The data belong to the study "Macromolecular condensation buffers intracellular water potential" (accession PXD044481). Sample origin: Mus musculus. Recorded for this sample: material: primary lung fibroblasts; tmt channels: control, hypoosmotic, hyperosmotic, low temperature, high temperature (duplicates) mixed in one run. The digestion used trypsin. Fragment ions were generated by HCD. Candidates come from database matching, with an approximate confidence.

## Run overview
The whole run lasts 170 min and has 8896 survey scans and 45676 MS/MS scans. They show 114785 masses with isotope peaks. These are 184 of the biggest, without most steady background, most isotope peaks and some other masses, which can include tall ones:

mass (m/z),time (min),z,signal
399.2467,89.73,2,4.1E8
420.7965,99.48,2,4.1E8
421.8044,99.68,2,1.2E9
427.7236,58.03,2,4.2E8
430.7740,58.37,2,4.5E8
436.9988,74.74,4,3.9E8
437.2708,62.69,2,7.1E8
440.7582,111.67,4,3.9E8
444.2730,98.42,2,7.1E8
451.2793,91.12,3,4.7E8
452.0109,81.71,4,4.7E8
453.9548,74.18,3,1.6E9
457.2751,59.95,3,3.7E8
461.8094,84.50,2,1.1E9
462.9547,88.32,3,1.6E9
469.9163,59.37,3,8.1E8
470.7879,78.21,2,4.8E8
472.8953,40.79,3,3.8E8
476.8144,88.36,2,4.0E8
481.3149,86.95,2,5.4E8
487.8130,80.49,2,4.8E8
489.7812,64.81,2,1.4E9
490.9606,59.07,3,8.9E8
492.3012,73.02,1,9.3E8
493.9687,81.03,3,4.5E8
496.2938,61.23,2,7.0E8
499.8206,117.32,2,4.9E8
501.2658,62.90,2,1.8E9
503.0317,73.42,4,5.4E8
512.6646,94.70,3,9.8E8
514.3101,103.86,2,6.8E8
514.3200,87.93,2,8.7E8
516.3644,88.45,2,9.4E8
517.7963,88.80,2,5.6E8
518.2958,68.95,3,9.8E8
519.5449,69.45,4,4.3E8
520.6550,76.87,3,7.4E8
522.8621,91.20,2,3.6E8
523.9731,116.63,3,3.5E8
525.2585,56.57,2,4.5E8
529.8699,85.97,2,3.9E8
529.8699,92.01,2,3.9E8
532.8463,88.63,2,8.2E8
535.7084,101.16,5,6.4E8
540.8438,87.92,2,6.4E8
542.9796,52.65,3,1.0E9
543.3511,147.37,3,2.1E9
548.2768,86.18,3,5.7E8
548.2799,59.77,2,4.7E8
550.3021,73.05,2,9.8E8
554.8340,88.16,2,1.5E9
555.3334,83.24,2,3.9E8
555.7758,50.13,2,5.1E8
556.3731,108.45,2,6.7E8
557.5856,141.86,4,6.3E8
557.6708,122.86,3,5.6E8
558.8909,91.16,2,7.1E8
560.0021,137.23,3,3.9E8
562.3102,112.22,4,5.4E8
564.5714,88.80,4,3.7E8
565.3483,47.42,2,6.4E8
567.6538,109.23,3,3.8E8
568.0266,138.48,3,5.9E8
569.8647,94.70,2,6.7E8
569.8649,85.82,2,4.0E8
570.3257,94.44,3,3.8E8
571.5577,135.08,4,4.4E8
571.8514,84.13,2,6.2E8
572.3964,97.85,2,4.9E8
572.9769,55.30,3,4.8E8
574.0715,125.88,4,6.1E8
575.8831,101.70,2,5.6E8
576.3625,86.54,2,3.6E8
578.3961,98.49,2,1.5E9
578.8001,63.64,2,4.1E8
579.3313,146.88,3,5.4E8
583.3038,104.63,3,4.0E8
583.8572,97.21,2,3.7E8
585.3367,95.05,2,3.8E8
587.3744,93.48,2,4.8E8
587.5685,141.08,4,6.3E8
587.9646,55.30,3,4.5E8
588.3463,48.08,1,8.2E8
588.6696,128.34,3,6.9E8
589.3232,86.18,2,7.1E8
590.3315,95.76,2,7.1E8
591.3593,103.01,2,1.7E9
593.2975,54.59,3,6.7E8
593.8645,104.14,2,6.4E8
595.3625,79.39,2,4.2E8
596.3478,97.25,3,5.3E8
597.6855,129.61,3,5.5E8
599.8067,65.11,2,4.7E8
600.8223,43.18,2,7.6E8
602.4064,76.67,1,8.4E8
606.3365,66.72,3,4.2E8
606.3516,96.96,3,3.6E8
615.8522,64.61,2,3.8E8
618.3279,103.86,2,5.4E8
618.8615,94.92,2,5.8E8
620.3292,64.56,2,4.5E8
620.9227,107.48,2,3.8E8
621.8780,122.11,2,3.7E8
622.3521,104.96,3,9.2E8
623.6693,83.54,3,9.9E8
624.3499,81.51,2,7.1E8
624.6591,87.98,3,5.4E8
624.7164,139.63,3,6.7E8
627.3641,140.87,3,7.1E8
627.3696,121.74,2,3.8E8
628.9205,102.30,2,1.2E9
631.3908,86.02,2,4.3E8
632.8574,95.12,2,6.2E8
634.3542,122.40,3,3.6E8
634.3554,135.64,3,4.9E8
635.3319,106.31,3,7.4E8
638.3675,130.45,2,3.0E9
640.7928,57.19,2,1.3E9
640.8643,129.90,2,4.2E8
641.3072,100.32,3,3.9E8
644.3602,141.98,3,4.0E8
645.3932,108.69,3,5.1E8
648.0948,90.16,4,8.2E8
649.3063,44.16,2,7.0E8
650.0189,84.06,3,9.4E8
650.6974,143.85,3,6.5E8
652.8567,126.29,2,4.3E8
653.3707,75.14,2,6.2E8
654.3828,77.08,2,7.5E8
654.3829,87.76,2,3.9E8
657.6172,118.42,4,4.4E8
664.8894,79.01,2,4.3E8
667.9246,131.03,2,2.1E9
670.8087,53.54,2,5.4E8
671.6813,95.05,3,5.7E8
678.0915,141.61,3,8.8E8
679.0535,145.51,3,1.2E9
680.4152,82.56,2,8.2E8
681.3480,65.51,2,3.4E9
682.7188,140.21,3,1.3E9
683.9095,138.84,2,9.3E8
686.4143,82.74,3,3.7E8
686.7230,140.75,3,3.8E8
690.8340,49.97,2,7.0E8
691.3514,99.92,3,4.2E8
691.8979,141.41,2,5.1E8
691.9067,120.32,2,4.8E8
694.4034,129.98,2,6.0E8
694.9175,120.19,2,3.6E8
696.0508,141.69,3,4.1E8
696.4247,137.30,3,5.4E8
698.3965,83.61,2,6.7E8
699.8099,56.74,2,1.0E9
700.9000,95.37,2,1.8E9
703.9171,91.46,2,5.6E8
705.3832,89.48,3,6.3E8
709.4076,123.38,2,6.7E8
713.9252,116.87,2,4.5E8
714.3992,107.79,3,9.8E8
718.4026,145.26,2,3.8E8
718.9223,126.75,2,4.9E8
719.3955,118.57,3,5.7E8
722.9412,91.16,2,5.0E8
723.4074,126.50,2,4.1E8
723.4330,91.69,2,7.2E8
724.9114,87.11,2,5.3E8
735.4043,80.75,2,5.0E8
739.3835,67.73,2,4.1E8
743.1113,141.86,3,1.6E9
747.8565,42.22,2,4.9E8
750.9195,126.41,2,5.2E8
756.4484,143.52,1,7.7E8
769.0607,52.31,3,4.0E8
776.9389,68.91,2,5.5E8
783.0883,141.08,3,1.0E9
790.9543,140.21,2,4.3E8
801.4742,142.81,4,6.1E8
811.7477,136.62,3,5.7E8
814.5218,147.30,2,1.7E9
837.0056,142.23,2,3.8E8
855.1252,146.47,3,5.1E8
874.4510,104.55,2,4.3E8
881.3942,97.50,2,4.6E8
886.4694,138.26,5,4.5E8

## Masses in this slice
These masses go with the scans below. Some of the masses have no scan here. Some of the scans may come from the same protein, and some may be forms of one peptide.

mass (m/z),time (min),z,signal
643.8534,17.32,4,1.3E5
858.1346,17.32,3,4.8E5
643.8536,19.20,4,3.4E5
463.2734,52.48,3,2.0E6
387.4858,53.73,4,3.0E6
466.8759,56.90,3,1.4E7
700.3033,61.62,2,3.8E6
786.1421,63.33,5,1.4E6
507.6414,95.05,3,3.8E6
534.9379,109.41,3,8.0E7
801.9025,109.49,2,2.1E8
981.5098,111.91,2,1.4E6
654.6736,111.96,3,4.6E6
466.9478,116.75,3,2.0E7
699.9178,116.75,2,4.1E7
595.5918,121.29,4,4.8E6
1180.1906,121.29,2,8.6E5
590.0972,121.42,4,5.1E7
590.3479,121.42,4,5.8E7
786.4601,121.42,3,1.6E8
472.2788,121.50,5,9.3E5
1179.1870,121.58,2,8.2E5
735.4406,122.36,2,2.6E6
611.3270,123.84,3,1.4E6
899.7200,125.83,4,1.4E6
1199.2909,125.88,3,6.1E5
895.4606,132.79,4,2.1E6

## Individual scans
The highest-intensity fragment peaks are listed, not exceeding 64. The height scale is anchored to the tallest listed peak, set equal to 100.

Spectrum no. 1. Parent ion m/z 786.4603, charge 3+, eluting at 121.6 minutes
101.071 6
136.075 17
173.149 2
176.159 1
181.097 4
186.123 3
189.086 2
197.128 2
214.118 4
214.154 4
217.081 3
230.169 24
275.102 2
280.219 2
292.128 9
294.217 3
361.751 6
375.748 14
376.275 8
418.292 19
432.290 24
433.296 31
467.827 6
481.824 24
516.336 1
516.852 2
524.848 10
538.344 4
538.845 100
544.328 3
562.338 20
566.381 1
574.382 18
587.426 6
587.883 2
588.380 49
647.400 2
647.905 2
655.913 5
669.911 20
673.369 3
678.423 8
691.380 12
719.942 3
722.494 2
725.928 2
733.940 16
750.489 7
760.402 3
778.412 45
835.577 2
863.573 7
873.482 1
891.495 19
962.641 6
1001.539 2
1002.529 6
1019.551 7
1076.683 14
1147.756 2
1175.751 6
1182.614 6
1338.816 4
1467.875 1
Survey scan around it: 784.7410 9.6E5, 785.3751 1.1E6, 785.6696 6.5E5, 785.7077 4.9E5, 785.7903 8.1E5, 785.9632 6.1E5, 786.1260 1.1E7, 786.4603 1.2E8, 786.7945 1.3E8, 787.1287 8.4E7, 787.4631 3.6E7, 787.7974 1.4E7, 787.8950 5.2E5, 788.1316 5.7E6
Leading candidate: [+229.1629]-K[+229.1629]YIVNVYQISEEGK[+229.1629]
Estimated confidence: 99%
Other contenders: none close
Peak annotations:
Q immonium 101.071
Y immonium 136.075
int VN-CO 186.123
int SE-CO 189.086
int VN 214.118
int SE 217.081
whole tag 230.169
int YQ 292.128
b1++ 294.217
b2++ 375.748
y1+ 376.275
b3++ 432.290
y2+ 433.296
b4++ 481.824
b5++ 538.845
y3-H2O+ 544.328
y3+ 562.338
b1+ 587.426
b6++ 588.380
b7++ 669.911
y4-H2O+ 673.369
y4+ 691.380
a2+ 722.494
b8++ 733.940
b2+ 750.489
y5-H2O+ 760.402
y5+ 778.412
a3+ 835.577
b3+ 863.573
y6-H2O+ 873.482
y6+ 891.495
b4+ 962.641
y7-H2O+ 1001.539
y7-NH3+ 1002.529
y7+ 1019.551
b5+ 1076.683
a6+ 1147.756
b6+ 1175.751
y8+ 1182.614
b7+ 1338.816

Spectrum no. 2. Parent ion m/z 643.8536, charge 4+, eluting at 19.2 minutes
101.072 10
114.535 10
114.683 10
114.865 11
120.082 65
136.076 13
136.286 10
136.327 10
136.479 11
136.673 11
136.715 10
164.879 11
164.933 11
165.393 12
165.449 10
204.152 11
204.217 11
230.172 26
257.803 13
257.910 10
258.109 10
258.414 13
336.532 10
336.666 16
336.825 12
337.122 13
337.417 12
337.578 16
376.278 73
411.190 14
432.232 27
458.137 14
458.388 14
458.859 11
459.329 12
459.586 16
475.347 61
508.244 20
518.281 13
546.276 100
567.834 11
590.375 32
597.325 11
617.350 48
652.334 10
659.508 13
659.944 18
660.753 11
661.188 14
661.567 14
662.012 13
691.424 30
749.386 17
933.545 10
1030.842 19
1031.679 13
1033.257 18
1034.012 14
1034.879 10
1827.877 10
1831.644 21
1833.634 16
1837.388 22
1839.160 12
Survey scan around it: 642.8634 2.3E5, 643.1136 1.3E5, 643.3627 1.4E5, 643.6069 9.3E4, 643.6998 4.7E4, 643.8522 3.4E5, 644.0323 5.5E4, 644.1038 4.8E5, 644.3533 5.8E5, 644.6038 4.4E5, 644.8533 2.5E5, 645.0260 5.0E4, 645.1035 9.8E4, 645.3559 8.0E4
Leading candidate: [+229.1629]-SDNVPPPTDLQFVELTDVK[+229.1629]
Estimated confidence: 90%
Other contenders: none close
Peak annotations:
Q immonium 101.072
F immonium 120.082
whole tag 230.172
y1+ 376.278
int PPTD 411.190
b2+ 432.232
y2+ 475.347
int PPPTD 508.244
a3+ 518.281
b3+ 546.276
y3+ 590.375
int PPTDLQ 652.334
y4+ 691.424
y6+ 933.545

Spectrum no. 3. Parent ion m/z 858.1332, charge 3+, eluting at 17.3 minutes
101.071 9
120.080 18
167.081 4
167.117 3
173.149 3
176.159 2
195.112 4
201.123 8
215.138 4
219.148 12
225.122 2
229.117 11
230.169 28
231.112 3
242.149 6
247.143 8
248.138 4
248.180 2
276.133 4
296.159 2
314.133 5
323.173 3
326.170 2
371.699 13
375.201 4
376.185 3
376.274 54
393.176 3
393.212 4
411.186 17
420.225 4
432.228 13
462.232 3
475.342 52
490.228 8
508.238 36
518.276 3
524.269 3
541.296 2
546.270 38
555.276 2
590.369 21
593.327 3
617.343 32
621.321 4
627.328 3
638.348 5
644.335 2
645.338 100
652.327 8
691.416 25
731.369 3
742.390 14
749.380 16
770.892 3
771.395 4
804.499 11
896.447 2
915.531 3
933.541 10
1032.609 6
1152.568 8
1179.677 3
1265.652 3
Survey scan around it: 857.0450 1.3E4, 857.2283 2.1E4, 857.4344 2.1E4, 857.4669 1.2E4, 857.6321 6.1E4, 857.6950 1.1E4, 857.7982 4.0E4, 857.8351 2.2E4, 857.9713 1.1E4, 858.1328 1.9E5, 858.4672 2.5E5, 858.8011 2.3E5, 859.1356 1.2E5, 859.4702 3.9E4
Same neutral mass as scan 2, at another charge, but 2 min earlier. Recurring here: scan 2's b2+, b3+, y1+, y2+, y3+, y4+ and y6+.
Leading candidate: [+229.1629]-SDNVPPPTDLQFVELTDVK[+229.1629]
Estimated confidence: 99%
Other contenders: none close
Peak annotations:
Q immonium 101.071
F immonium 120.080
int PP-CO 167.117
int PP 195.112
int DL-CO 201.123
int LT 215.138
int FV-CO 219.148
int DL 229.117
whole tag 230.169
int LQ 242.149
int FV 247.143
int QF-CO 248.138
int QF 276.133
int PPT 296.159
int PTD 314.133
int QFV 375.201
int FVE 376.185
y1+ 376.274
int PPPT 393.212
int PPTD 411.186
b2+ 432.228
y2+ 475.342
int PPPTD 508.238
a3+ 518.276
int PPTDL 524.269
b3+ 546.270
int PTDLQ 555.276
y3+ 590.369
a4+ 617.343
int PPPTDL 621.321
b4-H2O+ 627.328
b4+ 645.338
int PPTDLQ 652.327
y4+ 691.416
b5+ 742.390
y5+ 804.499
y6-H2O+ 915.531
y6+ 933.541
y7+ 1032.609
b9+ 1152.568
y8+ 1179.677
b10+ 1265.652

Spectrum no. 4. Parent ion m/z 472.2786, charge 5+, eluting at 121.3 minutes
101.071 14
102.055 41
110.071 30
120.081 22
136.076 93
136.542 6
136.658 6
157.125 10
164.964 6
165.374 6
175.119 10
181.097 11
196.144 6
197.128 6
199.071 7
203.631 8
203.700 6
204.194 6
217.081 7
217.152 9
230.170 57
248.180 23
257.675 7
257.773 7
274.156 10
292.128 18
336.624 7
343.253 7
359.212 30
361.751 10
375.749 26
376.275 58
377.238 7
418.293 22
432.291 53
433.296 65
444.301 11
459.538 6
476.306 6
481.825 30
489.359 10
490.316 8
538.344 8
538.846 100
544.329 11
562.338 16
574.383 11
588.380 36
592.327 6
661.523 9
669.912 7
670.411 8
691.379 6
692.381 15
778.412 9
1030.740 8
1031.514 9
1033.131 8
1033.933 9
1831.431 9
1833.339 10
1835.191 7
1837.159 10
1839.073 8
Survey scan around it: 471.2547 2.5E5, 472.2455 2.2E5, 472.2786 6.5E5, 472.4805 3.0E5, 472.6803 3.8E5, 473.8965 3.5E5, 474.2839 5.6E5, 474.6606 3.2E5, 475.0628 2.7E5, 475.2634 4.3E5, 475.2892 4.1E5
Same neutral mass as scan 1, in a different charge state and at about the same time. The peaks in common include that scan's b5++, b6++, b7++, y1+, y2+, y3+, y4+ and y5+.
Leading candidate: [+229.1629]-K[+229.1629]YIVNVYQISEEGK[+229.1629]
Estimated confidence: 99%
Other contenders: none close
Peak annotations:
Q immonium 101.071
E immonium 102.055
Y immonium 136.076
int SE-H2O 199.071
int SE 217.081
y2++ 217.152
whole tag 230.170
int YQ 292.128
b2++ 375.749
y1+ 376.275
b3++ 432.291
y2+ 433.296
b4++ 481.825
b5++ 538.846
y3-H2O+ 544.329
y3+ 562.338
b6++ 588.380
b7++ 669.912
b7++ 13C 670.411
y4+ 691.379
y5+ 778.412

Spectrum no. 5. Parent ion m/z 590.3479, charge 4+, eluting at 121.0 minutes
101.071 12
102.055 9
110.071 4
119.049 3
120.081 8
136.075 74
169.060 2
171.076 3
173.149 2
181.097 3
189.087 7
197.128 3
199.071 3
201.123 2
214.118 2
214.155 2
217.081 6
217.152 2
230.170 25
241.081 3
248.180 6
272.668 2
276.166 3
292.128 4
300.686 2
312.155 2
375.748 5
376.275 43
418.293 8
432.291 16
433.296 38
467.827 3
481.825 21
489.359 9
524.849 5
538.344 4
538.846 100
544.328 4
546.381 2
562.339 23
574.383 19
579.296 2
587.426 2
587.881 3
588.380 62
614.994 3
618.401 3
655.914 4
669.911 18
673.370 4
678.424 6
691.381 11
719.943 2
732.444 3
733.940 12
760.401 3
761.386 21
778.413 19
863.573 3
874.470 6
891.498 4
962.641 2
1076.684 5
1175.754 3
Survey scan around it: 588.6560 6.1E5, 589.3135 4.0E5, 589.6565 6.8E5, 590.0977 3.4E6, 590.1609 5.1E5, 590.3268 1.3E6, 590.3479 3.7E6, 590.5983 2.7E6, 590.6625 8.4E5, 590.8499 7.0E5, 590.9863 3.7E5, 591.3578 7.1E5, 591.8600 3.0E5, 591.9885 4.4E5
Leading candidate: [+229.1629]-K[+229.1629]YIVNVYQISEEGK[+229.1629] selected as M+1
Estimated confidence: 99%
Other contenders: none close
Peak annotations:
Q immonium 101.071
E immonium 102.055
Y immonium 136.075
int SE-CO 189.087
int SE-H2O 199.071
int IS 201.123
int VN 214.118
int SE 217.081
y2++ 217.152
whole tag 230.170
y3-H2O++ 272.668
int YQ 292.128
b2++ 375.748
y1+ 376.275
b3++ 432.291
y2+ 433.296
b4++ 481.825
b5++ 538.846
y3-H2O+ 544.328
y3+ 562.339
b1+ 587.426
b6++ 588.380
b7++ 669.911
y4-H2O+ 673.370
y4+ 691.381
b8++ 733.940
y5-H2O+ 760.401
y5-NH3+ 761.386
y5+ 778.413
b3+ 863.573
y6-NH3+ 874.470
y6+ 891.498
b4+ 962.641
b5+ 1076.684
b6+ 1175.754

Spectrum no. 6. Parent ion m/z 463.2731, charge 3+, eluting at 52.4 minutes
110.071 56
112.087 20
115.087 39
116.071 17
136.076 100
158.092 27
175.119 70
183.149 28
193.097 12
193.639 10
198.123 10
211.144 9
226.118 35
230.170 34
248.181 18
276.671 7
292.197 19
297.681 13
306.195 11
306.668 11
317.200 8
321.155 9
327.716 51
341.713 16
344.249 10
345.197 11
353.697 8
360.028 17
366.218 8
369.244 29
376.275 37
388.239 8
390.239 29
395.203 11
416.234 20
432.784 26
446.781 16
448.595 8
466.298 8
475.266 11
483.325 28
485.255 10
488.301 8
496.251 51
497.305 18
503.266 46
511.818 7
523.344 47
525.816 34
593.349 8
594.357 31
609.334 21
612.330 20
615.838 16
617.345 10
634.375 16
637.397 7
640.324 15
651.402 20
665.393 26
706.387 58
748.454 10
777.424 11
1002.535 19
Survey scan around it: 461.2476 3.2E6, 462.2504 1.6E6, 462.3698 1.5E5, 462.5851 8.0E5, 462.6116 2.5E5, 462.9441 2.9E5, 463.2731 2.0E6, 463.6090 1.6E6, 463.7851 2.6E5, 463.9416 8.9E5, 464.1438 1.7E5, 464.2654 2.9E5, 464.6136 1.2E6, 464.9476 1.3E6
Leading candidate: [+229.1629]-RPQAPITGYR
Estimated confidence: 99%
Other contenders: none close
Peak annotations:
R-NH3 immonium 112.087
Y immonium 136.076
y1-NH3+ 158.092
y1+ 175.119
int PI-CO 183.149
b1++ 193.639
int PQ-CO 198.123
int PI 211.144
int PQ 226.118
whole tag 230.170
b3-NH3++ 297.681
b3++ 306.195
y2-NH3+ 321.155
b4++ 341.713
y6++ 353.697
b5++ 390.239
y3+ 395.203
b6++ 446.781
b2-NH3+ 466.298
b2+ 483.325
b7-H2O++ 488.301
y4+ 496.251
b7++ 497.305
b8++ 525.816
b3-NH3+ 594.357
y5+ 609.334
b4-NH3+ 665.393
y6+ 706.387
y7+ 777.424
y9+ 1002.535

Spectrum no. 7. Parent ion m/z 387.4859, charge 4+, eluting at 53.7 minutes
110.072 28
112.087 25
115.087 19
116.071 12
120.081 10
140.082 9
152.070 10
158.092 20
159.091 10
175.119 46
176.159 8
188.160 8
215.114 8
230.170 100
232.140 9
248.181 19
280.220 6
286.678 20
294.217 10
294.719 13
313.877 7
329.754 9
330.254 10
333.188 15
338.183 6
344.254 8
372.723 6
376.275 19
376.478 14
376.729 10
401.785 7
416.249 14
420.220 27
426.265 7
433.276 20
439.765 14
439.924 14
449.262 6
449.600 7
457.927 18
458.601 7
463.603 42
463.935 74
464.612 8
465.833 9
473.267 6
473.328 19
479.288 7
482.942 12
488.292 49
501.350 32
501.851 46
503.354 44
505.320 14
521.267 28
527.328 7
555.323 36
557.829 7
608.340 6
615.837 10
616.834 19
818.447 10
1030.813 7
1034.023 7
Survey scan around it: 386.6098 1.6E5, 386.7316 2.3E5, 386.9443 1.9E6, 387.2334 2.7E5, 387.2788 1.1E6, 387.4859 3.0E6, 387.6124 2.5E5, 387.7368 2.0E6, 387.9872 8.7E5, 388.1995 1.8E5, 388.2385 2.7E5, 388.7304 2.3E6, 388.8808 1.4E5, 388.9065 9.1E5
Leading candidate: [+229.1629]-WRPK[+229.1629]TSTGR
Estimated confidence: 99%
Other contenders: none close
Peak annotations:
R-NH3 immonium 112.087
y1-NH3+ 158.092
W immonium 159.091
y1+ 175.119
y2-NH3+ 215.114
whole tag 230.170
y2+ 232.140
b2++ 286.678
y3+ 333.188
b1+ 416.249
y4+ 420.220
y6++ 439.765
y7-H2O++ 479.288
y7++ 488.292
b4-NH3++ 505.320
y5+ 521.267
b2-NH3+ 555.323
y8-NH3++ 557.829

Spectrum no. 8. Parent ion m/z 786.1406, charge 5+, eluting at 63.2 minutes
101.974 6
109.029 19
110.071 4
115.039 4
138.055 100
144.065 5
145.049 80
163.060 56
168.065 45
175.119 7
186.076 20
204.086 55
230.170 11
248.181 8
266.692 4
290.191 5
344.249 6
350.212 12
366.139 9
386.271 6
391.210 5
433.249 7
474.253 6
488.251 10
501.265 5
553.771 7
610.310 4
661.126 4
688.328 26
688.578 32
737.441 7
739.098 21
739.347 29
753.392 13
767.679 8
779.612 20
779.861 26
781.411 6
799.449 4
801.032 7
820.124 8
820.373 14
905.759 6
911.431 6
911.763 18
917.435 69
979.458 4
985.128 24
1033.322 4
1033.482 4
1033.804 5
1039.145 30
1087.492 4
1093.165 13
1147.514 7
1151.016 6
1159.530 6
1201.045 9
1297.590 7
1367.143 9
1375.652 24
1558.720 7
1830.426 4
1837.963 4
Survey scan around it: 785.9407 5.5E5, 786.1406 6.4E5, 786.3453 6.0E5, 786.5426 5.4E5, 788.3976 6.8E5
Leading candidate: unknown

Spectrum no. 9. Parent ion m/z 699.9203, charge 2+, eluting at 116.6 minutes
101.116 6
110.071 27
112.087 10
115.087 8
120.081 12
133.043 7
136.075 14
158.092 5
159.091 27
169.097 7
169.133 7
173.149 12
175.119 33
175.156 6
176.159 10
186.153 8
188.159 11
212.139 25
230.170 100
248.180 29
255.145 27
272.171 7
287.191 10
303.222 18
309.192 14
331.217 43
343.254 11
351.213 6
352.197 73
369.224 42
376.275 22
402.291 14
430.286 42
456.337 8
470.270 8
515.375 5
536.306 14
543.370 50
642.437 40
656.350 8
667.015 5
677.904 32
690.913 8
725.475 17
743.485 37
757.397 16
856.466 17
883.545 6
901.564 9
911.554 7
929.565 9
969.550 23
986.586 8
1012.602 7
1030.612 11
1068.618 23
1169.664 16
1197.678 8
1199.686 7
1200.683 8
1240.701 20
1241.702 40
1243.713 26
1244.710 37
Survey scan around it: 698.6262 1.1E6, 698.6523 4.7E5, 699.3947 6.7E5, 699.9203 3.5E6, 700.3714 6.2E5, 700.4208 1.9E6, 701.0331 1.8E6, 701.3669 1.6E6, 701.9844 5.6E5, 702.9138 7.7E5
Leading candidate: [+229.1629]-TVLVTWTPPR
Estimated confidence: 99%
Other contenders: none close
Peak annotations:
R-NH3 immonium 112.087
y1-NH3+ 158.092
W immonium 159.091
y1+ 175.119
whole tag 230.170
y2-NH3+ 255.145
y2+ 272.171
a1+ 303.222
b1+ 331.217
y3-H2O+ 351.213
y3-NH3+ 352.197
y3+ 369.224
a2+ 402.291
b2+ 430.286
y4+ 470.270
a3+ 515.375
b3+ 543.370
b4+ 642.437
y5+ 656.350
precursor-H2O++ 690.913
b5-H2O+ 725.475
b5+ 743.485
y6+ 757.397
y7+ 856.466
a6+ 901.564
b6-H2O+ 911.554
b6+ 929.565
y8+ 969.550
b7-H2O+ 1012.602
b7+ 1030.612
y9+ 1068.618

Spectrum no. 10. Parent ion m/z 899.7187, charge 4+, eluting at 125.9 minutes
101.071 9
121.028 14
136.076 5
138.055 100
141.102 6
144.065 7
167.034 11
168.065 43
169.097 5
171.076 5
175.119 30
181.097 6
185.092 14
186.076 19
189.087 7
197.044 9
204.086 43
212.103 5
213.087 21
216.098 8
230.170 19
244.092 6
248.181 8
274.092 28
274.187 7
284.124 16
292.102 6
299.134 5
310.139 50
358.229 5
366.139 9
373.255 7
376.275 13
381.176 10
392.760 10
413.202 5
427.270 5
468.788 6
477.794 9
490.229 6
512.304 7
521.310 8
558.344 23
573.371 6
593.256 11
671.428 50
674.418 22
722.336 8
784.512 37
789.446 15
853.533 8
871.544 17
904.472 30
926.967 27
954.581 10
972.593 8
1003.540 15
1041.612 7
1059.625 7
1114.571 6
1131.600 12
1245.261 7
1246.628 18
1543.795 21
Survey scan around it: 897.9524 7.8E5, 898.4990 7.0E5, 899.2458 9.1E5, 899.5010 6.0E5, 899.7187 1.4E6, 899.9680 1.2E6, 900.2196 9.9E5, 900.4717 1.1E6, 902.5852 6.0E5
Leading candidate: [+229.1629]-QSLILSTSQTTAPDAPPDPTVDQVDDTSIVVR
Estimated confidence: 99%
Other contenders: none close
Peak annotations:
Q immonium 101.071
y1+ 175.119
whole tag 230.170
y2+ 274.187
int APD 284.124
int PPD 310.139
b1+ 358.229
y3+ 373.255
int PDAP 381.176
int DPTV 413.202
b3+ 558.344
y5+ 573.371
int PDAPPD 593.256
b4+ 671.428
y6+ 674.418
b5+ 784.512
y7+ 789.446
b6-H2O+ 853.533
b6+ 871.544
y8+ 904.472
y17++ 926.967
b7-H2O+ 954.581
b7+ 972.593
y9+ 1003.540
b8-H2O+ 1041.612
b8+ 1059.625
y10-NH3+ 1114.571
y10+ 1131.600
y11+ 1246.628
y14+ 1543.795

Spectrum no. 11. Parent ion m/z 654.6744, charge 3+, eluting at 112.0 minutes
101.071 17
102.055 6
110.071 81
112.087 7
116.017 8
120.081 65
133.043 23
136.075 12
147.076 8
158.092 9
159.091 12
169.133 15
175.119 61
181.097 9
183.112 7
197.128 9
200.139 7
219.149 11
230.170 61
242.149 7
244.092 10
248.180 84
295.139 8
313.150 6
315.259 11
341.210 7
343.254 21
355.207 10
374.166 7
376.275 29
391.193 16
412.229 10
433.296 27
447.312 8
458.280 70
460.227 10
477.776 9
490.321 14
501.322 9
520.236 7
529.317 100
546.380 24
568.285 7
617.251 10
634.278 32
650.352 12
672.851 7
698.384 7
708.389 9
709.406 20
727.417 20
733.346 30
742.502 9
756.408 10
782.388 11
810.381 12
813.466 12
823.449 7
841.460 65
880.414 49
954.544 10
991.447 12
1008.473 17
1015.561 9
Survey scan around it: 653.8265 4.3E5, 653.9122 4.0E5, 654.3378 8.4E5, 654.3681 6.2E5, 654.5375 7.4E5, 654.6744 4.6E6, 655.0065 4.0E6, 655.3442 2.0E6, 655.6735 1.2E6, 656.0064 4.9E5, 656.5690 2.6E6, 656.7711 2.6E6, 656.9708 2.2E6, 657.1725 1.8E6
Leading candidate: [+229.1629]-LDAPTNLQFVNETDR
Estimated confidence: 99%
Other contenders: none close
Peak annotations:
Q immonium 101.071
E immonium 102.055
R-NH3 immonium 112.087
F immonium 120.081
y1-NH3+ 158.092
y1+ 175.119
whole tag 230.170
int LQ 242.149
int NE 244.092
int PTN-H2O 295.139
int PTN 313.150
a1+ 315.259
b1+ 343.254
y3-NH3+ 374.166
y3+ 391.193
b2+ 458.280
a3+ 501.322
y4+ 520.236
b3+ 529.317
y5-NH3+ 617.251
y5+ 634.278
b5-H2O+ 709.406
b5+ 727.417
y6+ 733.346
y14++ 810.381
a6+ 813.466
b6-H2O+ 823.449
b6+ 841.460
y7+ 880.414
b7+ 954.544
y8-NH3+ 991.447
y8+ 1008.473

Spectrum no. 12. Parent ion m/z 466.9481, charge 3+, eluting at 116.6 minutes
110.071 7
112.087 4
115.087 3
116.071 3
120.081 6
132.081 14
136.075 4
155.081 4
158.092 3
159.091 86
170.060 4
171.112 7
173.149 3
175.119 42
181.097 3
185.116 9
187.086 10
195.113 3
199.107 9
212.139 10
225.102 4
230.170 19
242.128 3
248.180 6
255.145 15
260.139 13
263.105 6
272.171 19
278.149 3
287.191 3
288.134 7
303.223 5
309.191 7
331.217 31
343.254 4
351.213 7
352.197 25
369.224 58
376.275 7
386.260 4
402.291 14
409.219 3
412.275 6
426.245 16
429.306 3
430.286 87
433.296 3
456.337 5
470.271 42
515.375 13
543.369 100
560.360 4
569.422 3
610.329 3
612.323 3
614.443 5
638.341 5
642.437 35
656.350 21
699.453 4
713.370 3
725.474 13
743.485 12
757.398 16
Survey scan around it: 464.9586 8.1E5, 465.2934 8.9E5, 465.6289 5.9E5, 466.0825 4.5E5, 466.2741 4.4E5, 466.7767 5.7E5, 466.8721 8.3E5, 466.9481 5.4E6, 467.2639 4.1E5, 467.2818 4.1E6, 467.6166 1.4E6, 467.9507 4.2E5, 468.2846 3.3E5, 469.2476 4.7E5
The same neutral mass as scan 9, at another charge and at about the same time. The peaks in common include that scan's b4+, b5+, y1+, y2+, y3+, y4+, y5+ and y6+.
Leading candidate: [+229.1629]-TVLVTWTPPR
Estimated confidence: 99%
Other contenders: none close
Peak annotations:
R-NH3 immonium 112.087
y1-NH3+ 158.092
W immonium 159.091
int TP-CO 171.112
y1+ 175.119
int TP-H2O 181.097
y3++ 185.116
int PP 195.113
int TP 199.107
whole tag 230.170
y2-NH3+ 255.145
int TW-CO 260.139
y2+ 272.171
int TW 288.134
a1+ 303.223
b1+ 331.217
y3-H2O+ 351.213
y3-NH3+ 352.197
y3+ 369.224
a2+ 402.291
b2-H2O+ 412.275
b2+ 430.286
y4+ 470.271
a3+ 515.375
b3+ 543.369
a4+ 614.443
y5-H2O+ 638.341
b4+ 642.437
y5+ 656.350
b5-H2O+ 725.474
b5+ 743.485
y6+ 757.398

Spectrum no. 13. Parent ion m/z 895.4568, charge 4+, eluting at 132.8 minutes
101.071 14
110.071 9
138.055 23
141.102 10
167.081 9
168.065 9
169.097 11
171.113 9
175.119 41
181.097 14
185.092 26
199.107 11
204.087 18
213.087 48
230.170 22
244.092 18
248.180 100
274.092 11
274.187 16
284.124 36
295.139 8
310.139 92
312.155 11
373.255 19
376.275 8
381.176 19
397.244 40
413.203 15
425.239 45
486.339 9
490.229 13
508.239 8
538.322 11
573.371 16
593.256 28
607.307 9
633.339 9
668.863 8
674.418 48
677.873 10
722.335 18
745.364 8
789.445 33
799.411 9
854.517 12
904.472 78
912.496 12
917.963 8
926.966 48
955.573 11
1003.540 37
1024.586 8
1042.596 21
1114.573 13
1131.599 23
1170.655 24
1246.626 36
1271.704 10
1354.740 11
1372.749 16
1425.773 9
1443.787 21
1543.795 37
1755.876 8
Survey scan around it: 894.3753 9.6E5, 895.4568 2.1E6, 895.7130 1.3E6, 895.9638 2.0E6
Relative to scan 10, this peptide measures about 17.05 Da lighter. Recurring here: that scan's y6+, y7+, y8+, y9+, y10+, y11+, y14+ and y17++. Shifted by that mass: scan 10's b8+ to 1042.596.
Leading candidate: [+229.1629]-Q[-17.0265]SLILSTSQTTAPDAPPDPTVDQVDDTSIVVR
Estimated confidence: 65%
Other contenders: none close
Peak annotations:
Q immonium 101.071
int AP-CO 141.102
int AP 169.097
int PT-CO 171.113
y1+ 175.119
int PT-H2O 181.097
int PD-CO 185.092
int PT 199.107
int PD 213.087
whole tag 230.170
int DQ 244.092
y2+ 274.187
int APD 284.124
int PPD 310.139
y3+ 373.255
int PDAP 381.176
int DPTV 413.203
y4+ 486.339
int PPDPT 508.239
y5+ 573.371
int PDAPPD 593.256
int PPDPTV 607.307
y6+ 674.418
y7+ 789.445
b6+ 854.517
y8+ 904.472
y17-H2O++ 917.963
y17++ 926.966
b7+ 955.573
y9+ 1003.540
b8-H2O+ 1024.586
b8+ 1042.596
y10-NH3+ 1114.573
y10+ 1131.599
b9+ 1170.655
y11+ 1246.626
b10+ 1271.704
b11-H2O+ 1354.740
b11+ 1372.749
b12-H2O+ 1425.773
b12+ 1443.787
y14+ 1543.795
y16+ 1755.876

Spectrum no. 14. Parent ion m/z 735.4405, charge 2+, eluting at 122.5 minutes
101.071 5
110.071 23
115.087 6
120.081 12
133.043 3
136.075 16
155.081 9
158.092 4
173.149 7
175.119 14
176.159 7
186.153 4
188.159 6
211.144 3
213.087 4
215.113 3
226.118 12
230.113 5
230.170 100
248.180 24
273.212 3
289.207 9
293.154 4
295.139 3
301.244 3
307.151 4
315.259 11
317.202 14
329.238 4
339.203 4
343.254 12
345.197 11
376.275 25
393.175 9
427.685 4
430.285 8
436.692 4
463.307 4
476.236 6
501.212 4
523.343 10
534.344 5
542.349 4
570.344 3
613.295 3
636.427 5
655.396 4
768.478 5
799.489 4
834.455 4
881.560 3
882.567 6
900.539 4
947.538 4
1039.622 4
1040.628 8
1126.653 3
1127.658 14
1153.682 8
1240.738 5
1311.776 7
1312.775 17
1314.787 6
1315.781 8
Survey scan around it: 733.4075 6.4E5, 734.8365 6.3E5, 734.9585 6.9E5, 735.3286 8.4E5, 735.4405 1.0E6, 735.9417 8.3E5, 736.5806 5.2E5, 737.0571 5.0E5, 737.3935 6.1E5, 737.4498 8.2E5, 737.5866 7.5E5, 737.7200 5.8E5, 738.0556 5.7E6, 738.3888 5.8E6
Leading candidate: [+229.1629]-SPGVTYLFK[+229.1629]
Estimated confidence: 99%
Other contenders: none close
Peak annotations:
F immonium 120.081
Y immonium 136.075
whole tag 230.170
a1+ 289.207
b1+ 317.202
y1+ 376.275
y2+ 523.343
a4+ 542.349
b4+ 570.344
y3+ 636.427
y4+ 799.489
b6+ 834.455
y5+ 900.539
b7+ 947.538
y8+ 1153.682

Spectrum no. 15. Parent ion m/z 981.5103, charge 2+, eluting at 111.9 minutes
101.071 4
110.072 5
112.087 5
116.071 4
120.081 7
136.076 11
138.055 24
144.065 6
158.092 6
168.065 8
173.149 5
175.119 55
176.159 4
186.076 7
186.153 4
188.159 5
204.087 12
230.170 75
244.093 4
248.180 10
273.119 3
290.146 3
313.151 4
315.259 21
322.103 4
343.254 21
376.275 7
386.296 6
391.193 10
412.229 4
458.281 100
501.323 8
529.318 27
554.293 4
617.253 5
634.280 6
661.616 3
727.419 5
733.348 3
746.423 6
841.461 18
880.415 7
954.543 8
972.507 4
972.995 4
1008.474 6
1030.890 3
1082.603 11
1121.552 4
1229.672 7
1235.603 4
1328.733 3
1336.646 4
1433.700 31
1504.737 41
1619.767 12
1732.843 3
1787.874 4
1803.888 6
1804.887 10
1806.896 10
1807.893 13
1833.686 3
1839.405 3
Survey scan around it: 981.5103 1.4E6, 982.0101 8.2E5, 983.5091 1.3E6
The same neutral mass as scan 11, at another charge and at about the same time. Recurring here: that scan's b6+, b7+, y1+, y3+, y5+, y6+, y7+ and y8+.
Leading candidate: [+229.1629]-LDAPTNLQFVNETDR
Estimated confidence: 99%
Other contenders: none close
Peak annotations:
Q immonium 101.071
R-NH3 immonium 112.087
F immonium 120.081
y1-NH3+ 158.092
y1+ 175.119
whole tag 230.170
int NE 244.093
y2-NH3+ 273.119
y2+ 290.146
int PTN 313.151
a1+ 315.259
b1+ 343.254
y3+ 391.193
b2+ 458.281
a3+ 501.323
b3+ 529.318
int PTNLQ 554.293
y5-NH3+ 617.253
y5+ 634.280
b5+ 727.419
y6+ 733.348
b6+ 841.461
y7+ 880.415
b7+ 954.543
precursor-H2O++ 972.507
precursor-NH3++ 972.995
y8+ 1008.474
b8+ 1082.603
y9+ 1121.552
b9+ 1229.672
y10+ 1235.603
b10+ 1328.733
y11+ 1336.646
y12+ 1433.700
y13+ 1504.737
y14+ 1619.767

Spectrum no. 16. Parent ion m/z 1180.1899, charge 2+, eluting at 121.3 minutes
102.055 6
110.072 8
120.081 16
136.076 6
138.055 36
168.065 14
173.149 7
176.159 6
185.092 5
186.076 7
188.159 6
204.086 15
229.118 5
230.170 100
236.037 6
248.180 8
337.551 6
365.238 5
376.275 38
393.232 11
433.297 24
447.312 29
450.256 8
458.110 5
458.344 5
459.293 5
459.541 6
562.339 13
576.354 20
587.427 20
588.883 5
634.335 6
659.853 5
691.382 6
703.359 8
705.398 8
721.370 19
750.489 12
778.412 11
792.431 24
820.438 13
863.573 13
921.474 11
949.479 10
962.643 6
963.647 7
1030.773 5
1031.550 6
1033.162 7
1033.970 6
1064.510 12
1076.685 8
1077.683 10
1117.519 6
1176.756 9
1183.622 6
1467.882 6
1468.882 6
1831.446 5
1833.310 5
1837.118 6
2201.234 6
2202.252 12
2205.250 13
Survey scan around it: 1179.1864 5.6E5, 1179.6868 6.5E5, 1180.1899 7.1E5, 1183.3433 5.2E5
Leading candidate: [+229.1629]-K[+229.1629]YIVNVYQISEEGK[+229.1629] selected as M+2
Estimated confidence: 90%
Other contenders: [+229.1629]-K[+229.1629]YIVNVYQ[+0.9840]ISEEGK[+229.1629] selected as M+1 (5%)
Deamidation and a 13C precursor both add about 1 Da.
Peak annotations (best match):
E immonium 102.055
Y immonium 136.076
whole tag 230.170
y1+ 376.275
y2+ 433.297
y3+ 562.339
b1+ 587.427
y4+ 691.382
b2+ 750.489
y5+ 778.412
b3+ 863.573
b4+ 962.643
b4+ 13C 963.647
b5+ 1076.685
b5+ 13C 1077.683

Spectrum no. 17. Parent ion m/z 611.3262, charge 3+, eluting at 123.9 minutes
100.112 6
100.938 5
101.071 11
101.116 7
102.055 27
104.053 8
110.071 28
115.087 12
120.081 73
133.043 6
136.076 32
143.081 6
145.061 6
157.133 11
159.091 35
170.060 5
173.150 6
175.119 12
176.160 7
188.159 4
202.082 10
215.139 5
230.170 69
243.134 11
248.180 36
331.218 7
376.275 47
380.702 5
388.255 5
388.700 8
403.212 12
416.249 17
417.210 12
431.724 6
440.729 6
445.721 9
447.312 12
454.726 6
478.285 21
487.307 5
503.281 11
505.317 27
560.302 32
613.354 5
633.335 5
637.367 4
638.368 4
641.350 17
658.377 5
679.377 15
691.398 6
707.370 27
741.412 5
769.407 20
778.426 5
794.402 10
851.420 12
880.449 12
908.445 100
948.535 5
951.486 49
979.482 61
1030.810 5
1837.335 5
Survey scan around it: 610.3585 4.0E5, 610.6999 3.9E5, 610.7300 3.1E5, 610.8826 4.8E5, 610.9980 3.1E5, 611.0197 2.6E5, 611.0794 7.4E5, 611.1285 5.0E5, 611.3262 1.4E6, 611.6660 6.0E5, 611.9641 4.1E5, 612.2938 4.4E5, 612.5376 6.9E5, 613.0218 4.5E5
Leading candidate: [+229.1629]-TFYQIGDSWEK[+229.1629]
Estimated confidence: 99%
Other contenders: none close
Peak annotations:
Q immonium 101.071
E immonium 102.055
F immonium 120.081
Y immonium 136.076
W immonium 159.091
whole tag 230.170
b1+ 331.218
y1+ 376.275
b2+ 478.285
y2-H2O+ 487.307
y2+ 505.317
a3+ 613.354
b3+ 641.350
y3+ 691.398
a4+ 741.412
b4+ 769.407
y4+ 778.426

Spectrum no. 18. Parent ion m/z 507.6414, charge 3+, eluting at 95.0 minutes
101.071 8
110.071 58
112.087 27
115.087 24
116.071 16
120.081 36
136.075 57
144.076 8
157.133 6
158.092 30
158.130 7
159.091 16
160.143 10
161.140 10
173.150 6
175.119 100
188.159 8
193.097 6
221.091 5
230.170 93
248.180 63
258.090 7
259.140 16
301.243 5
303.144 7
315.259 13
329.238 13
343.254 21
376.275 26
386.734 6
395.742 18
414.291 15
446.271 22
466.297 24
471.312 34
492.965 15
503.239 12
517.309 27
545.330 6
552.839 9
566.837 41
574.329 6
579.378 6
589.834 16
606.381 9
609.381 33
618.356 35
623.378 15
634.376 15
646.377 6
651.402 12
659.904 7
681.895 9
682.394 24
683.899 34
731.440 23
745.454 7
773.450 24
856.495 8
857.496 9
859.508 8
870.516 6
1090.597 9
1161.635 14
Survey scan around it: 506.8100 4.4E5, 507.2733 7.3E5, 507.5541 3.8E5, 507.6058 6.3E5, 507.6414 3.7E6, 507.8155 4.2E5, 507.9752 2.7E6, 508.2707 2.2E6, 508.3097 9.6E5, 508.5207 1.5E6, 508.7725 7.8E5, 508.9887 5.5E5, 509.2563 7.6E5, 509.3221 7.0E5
Leading candidate: [+229.1629]-IAGYRLTAGLTR
Estimated confidence: 99%
Other contenders: none close
Peak annotations:
R-NH3 immonium 112.087
Y immonium 136.075
y1-NH3+ 158.092
y1+ 175.119
int GY-CO 193.097
int GY 221.091
whole tag 230.170
y2-NH3+ 259.140
a1+ 315.259
b1+ 343.254
b5-H2O++ 386.734
b5++ 395.742
b2+ 414.291
y4+ 446.271
b3+ 471.312
y5+ 517.309
b9++ 566.837
y11++ 589.834
a4+ 606.381
y6+ 618.356
b10++ 623.378
b4+ 634.376
y7+ 731.440
b5-NH3+ 773.450
y8-NH3+ 870.516
y10-NH3+ 1090.597
y11-NH3+ 1161.635

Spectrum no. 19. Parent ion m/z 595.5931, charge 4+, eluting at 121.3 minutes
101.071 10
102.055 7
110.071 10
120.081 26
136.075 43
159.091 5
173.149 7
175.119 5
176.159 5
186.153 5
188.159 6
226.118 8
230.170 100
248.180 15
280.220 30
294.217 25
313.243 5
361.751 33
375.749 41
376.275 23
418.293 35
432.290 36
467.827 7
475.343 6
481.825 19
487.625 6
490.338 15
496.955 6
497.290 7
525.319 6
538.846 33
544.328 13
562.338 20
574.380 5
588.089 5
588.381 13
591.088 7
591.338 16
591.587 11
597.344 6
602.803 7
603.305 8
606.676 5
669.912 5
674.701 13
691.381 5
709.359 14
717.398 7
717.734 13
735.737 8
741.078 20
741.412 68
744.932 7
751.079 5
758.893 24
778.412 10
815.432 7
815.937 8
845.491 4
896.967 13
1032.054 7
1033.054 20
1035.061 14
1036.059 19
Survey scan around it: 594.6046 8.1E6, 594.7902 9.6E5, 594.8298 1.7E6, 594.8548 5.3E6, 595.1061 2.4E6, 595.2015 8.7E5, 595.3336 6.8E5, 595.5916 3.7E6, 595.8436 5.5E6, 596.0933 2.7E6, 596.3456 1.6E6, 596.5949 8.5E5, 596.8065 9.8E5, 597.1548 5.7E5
Leading candidate: unknown

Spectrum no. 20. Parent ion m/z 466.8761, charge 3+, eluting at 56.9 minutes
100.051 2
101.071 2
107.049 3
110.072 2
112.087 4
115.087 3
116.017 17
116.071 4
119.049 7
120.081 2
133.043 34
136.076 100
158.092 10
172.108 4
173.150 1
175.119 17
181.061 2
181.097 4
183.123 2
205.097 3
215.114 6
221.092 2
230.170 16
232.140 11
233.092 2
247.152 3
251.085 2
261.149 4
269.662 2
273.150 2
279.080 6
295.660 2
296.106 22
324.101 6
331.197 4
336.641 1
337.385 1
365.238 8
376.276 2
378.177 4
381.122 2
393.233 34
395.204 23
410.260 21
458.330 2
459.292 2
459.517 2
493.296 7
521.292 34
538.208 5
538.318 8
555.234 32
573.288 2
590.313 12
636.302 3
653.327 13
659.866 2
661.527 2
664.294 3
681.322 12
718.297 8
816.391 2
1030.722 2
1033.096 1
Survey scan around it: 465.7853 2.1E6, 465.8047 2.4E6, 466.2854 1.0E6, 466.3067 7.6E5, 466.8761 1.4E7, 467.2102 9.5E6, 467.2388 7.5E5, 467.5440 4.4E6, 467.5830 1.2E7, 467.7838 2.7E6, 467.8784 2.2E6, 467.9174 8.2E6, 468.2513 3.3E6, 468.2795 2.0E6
Leading candidate: [+229.1629]-YQC[+57.0215]YC[+57.0215]YGR
Estimated confidence: 99%
Other contenders: none close
Peak annotations:
Q immonium 101.071
R-NH3 immonium 112.087
C(cam) immonium 133.043
Y immonium 136.076
y1-NH3+ 158.092
y1+ 175.119
y2-NH3+ 215.114
int YG 221.092
whole tag 230.170
y2+ 232.140
int C[+57.0215]Y-CO 296.106
int C[+57.0215]Y 324.101
a1+ 365.238
y3-NH3+ 378.177
int C[+57.0215]YG 381.122
b1+ 393.233
y3+ 395.204
a2+ 493.296
b2+ 521.292
y4-NH3+ 538.208
y4+ 555.234
a3+ 653.327
b3-NH3+ 664.294
b3+ 681.322
y5+ 718.297

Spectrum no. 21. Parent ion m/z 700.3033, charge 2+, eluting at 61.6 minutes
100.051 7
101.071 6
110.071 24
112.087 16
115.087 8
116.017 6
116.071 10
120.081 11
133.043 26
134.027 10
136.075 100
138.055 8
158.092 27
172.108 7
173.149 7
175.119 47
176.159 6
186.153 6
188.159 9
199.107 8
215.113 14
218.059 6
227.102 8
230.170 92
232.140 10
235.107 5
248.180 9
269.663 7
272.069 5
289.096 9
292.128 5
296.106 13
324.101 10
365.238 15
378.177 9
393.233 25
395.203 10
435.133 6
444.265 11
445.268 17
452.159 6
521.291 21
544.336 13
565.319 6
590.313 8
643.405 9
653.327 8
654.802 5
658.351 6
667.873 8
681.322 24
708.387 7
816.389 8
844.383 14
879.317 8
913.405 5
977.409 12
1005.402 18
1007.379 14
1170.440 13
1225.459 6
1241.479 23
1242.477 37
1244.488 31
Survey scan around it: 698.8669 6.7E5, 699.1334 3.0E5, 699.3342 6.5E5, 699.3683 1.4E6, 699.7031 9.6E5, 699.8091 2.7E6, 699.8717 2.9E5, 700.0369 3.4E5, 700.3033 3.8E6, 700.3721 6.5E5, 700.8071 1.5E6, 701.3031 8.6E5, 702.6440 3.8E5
Leading candidate: no reliable match

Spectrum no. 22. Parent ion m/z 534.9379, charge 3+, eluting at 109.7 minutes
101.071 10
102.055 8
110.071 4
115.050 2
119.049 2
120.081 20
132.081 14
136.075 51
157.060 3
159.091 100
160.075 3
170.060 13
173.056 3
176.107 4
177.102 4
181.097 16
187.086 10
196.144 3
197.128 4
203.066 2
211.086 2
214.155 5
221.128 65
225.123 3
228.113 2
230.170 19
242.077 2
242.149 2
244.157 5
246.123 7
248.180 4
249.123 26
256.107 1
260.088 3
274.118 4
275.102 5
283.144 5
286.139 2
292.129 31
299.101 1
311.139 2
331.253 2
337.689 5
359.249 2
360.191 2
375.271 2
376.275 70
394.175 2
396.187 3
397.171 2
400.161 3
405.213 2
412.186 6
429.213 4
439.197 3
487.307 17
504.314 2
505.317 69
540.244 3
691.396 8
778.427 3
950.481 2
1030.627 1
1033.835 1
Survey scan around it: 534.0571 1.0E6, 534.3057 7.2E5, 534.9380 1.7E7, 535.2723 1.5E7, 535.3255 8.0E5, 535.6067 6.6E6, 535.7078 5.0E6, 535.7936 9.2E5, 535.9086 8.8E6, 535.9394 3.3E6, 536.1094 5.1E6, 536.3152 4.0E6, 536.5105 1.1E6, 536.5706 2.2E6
Against scan 17, the neutral mass is about 229.16 Da lighter. Shared peaks include scan 17's y1+, y2+, y3+ and y4+. Moved by the same mass: that scan's b2+ to 249.123, b3+ to 412.186, b4+ to 540.244.
Leading candidate: TFYQIGDSWEK[+229.1629]
Estimated confidence: 99%
Other contenders: none close
Peak annotations:
Q immonium 101.071
E immonium 102.055
F immonium 120.081
Y immonium 136.075
W immonium 159.091
int GD 173.056
int DS 203.066
int QI-CO 214.155
a2+ 221.128
whole tag 230.170
int GDS-H2O 242.077
int QI 242.149
y2-H2O++ 244.157
int SW-CO 246.123
b2+ 249.123
int SW-H2O 256.107
int GDS 260.088
int SW 274.118
int FY-CO 283.144
int IGD 286.139
int YQ 292.129
int FY 311.139
y3-NH3++ 337.689
y1-NH3+ 359.249
y1+ 376.275
b3-H2O+ 394.175
int YQI 405.213
b3+ 412.186
int FYQ 439.197
y2-H2O+ 487.307
y2+ 505.317
b4+ 540.244
y3+ 691.396
y4+ 778.427
y6+ 950.481

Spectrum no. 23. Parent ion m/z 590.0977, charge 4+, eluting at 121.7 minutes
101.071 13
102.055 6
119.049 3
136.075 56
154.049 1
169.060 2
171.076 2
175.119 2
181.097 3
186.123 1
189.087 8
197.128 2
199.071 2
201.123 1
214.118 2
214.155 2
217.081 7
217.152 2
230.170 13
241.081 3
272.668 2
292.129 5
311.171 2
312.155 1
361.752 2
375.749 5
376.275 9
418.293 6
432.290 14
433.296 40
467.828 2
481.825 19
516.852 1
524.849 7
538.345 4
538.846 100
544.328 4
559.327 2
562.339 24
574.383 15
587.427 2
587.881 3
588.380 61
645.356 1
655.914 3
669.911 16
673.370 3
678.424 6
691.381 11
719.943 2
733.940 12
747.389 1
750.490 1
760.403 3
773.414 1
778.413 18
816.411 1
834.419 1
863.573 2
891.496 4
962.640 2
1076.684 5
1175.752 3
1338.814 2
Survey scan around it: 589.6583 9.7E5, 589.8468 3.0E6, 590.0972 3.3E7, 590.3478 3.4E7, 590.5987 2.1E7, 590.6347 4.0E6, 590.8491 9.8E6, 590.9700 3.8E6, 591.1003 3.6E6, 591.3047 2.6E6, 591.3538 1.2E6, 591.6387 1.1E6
The same neutral mass as scan 1, at another charge and at about the same time. Shared peaks include that scan's b7++, b8++, y1+, y2+, y3+, y4+, y5+ and y6+.
Leading candidate: [+229.1629]-K[+229.1629]YIVNVYQISEEGK[+229.1629]
Estimated confidence: 99%
Other contenders: none close
Peak annotations:
Q immonium 101.071
E immonium 102.055
Y immonium 136.075
int VN-CO 186.123
int SE-CO 189.087
int SE-H2O 199.071
int IS 201.123
int VN 214.118
int SE 217.081
y2++ 217.152
whole tag 230.170
y3-H2O++ 272.668
int YQ 292.129
b2++ 375.749
y1+ 376.275
b3++ 432.290
y2+ 433.296
b4++ 481.825
b5++ 538.846
y3-H2O+ 544.328
y3+ 562.339
b1+ 587.427
b6++ 588.380
b7++ 669.911
y4-H2O+ 673.370
y4+ 691.381
b8++ 733.940
b2+ 750.490
y5-H2O+ 760.403
y5+ 778.413
b3+ 863.573
y6+ 891.496
b4+ 962.640
b5+ 1076.684
b6+ 1175.752
b7+ 1338.814

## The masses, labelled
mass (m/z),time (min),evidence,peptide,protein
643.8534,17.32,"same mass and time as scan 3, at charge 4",[+229.1629]-SDNVPPPTDLQFVELTDVK[+229.1629],Fn1
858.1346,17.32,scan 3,[+229.1629]-SDNVPPPTDLQFVELTDVK[+229.1629],Fn1
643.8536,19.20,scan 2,[+229.1629]-SDNVPPPTDLQFVELTDVK[+229.1629],Fn1
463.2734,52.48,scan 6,[+229.1629]-RPQAPITGYR,Fn1
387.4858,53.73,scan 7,[+229.1629]-WRPK[+229.1629]TSTGR,Fn1
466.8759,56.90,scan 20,[+229.1629]-YQC[+57.0215]YC[+57.0215]YGR,Fn1
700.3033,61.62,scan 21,unknown,-
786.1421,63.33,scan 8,unknown,-
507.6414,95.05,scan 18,[+229.1629]-IAGYRLTAGLTR,Fn1
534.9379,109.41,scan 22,TFYQIGDSWEK[+229.1629],Fn1
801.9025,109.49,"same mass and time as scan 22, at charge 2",TFYQIGDSWEK[+229.1629],Fn1
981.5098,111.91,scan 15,[+229.1629]-LDAPTNLQFVNETDR,Fn1
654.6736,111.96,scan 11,[+229.1629]-LDAPTNLQFVNETDR,Fn1
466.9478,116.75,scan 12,[+229.1629]-TVLVTWTPPR,Fn1
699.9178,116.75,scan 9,[+229.1629]-TVLVTWTPPR,Fn1
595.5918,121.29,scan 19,unknown,-
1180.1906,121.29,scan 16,[+229.1629]-K[+229.1629]YIVNVYQISEEGK[+229.1629] selected as M+2,Fn1
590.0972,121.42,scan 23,[+229.1629]-K[+229.1629]YIVNVYQISEEGK[+229.1629],Fn1
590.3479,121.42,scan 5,[+229.1629]-K[+229.1629]YIVNVYQISEEGK[+229.1629] selected as M+1,Fn1
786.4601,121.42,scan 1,[+229.1629]-K[+229.1629]YIVNVYQISEEGK[+229.1629],Fn1
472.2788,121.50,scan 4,[+229.1629]-K[+229.1629]YIVNVYQISEEGK[+229.1629],Fn1
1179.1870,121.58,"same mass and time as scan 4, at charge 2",[+229.1629]-K[+229.1629]YIVNVYQISEEGK[+229.1629],Fn1
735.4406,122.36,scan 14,[+229.1629]-SPGVTYLFK[+229.1629],Fn1
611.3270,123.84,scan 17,[+229.1629]-TFYQIGDSWEK[+229.1629],Fn1
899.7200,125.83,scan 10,[+229.1629]-QSLILSTSQTTAPDAPPDPTVDQVDDTSIVVR,Fn1
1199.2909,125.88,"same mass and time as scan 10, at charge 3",[+229.1629]-QSLILSTSQTTAPDAPPDPTVDQVDDTSIVVR,Fn1
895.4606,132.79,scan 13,[+229.1629]-Q[-17.0265]SLILSTSQTTAPDAPPDPTVDQVDDTSIVVR (uncertain),"Fn1, if the peptide is right"

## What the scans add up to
- Scans 1, 2, 3, 4, 5, 6, 7, 9, 10, 11, 12, 14, 15, 16, 17, 18, 20, 22 and 23: 11 peptides of Fibronectin (Fn1, P11276). These scans cover residues 568-578, 585-592, 645-653, 784-829, 832-841, 903-921, 967-975, 996-1020 and 1023-1034 of its 2477 residues. Scan 13 may belong here too.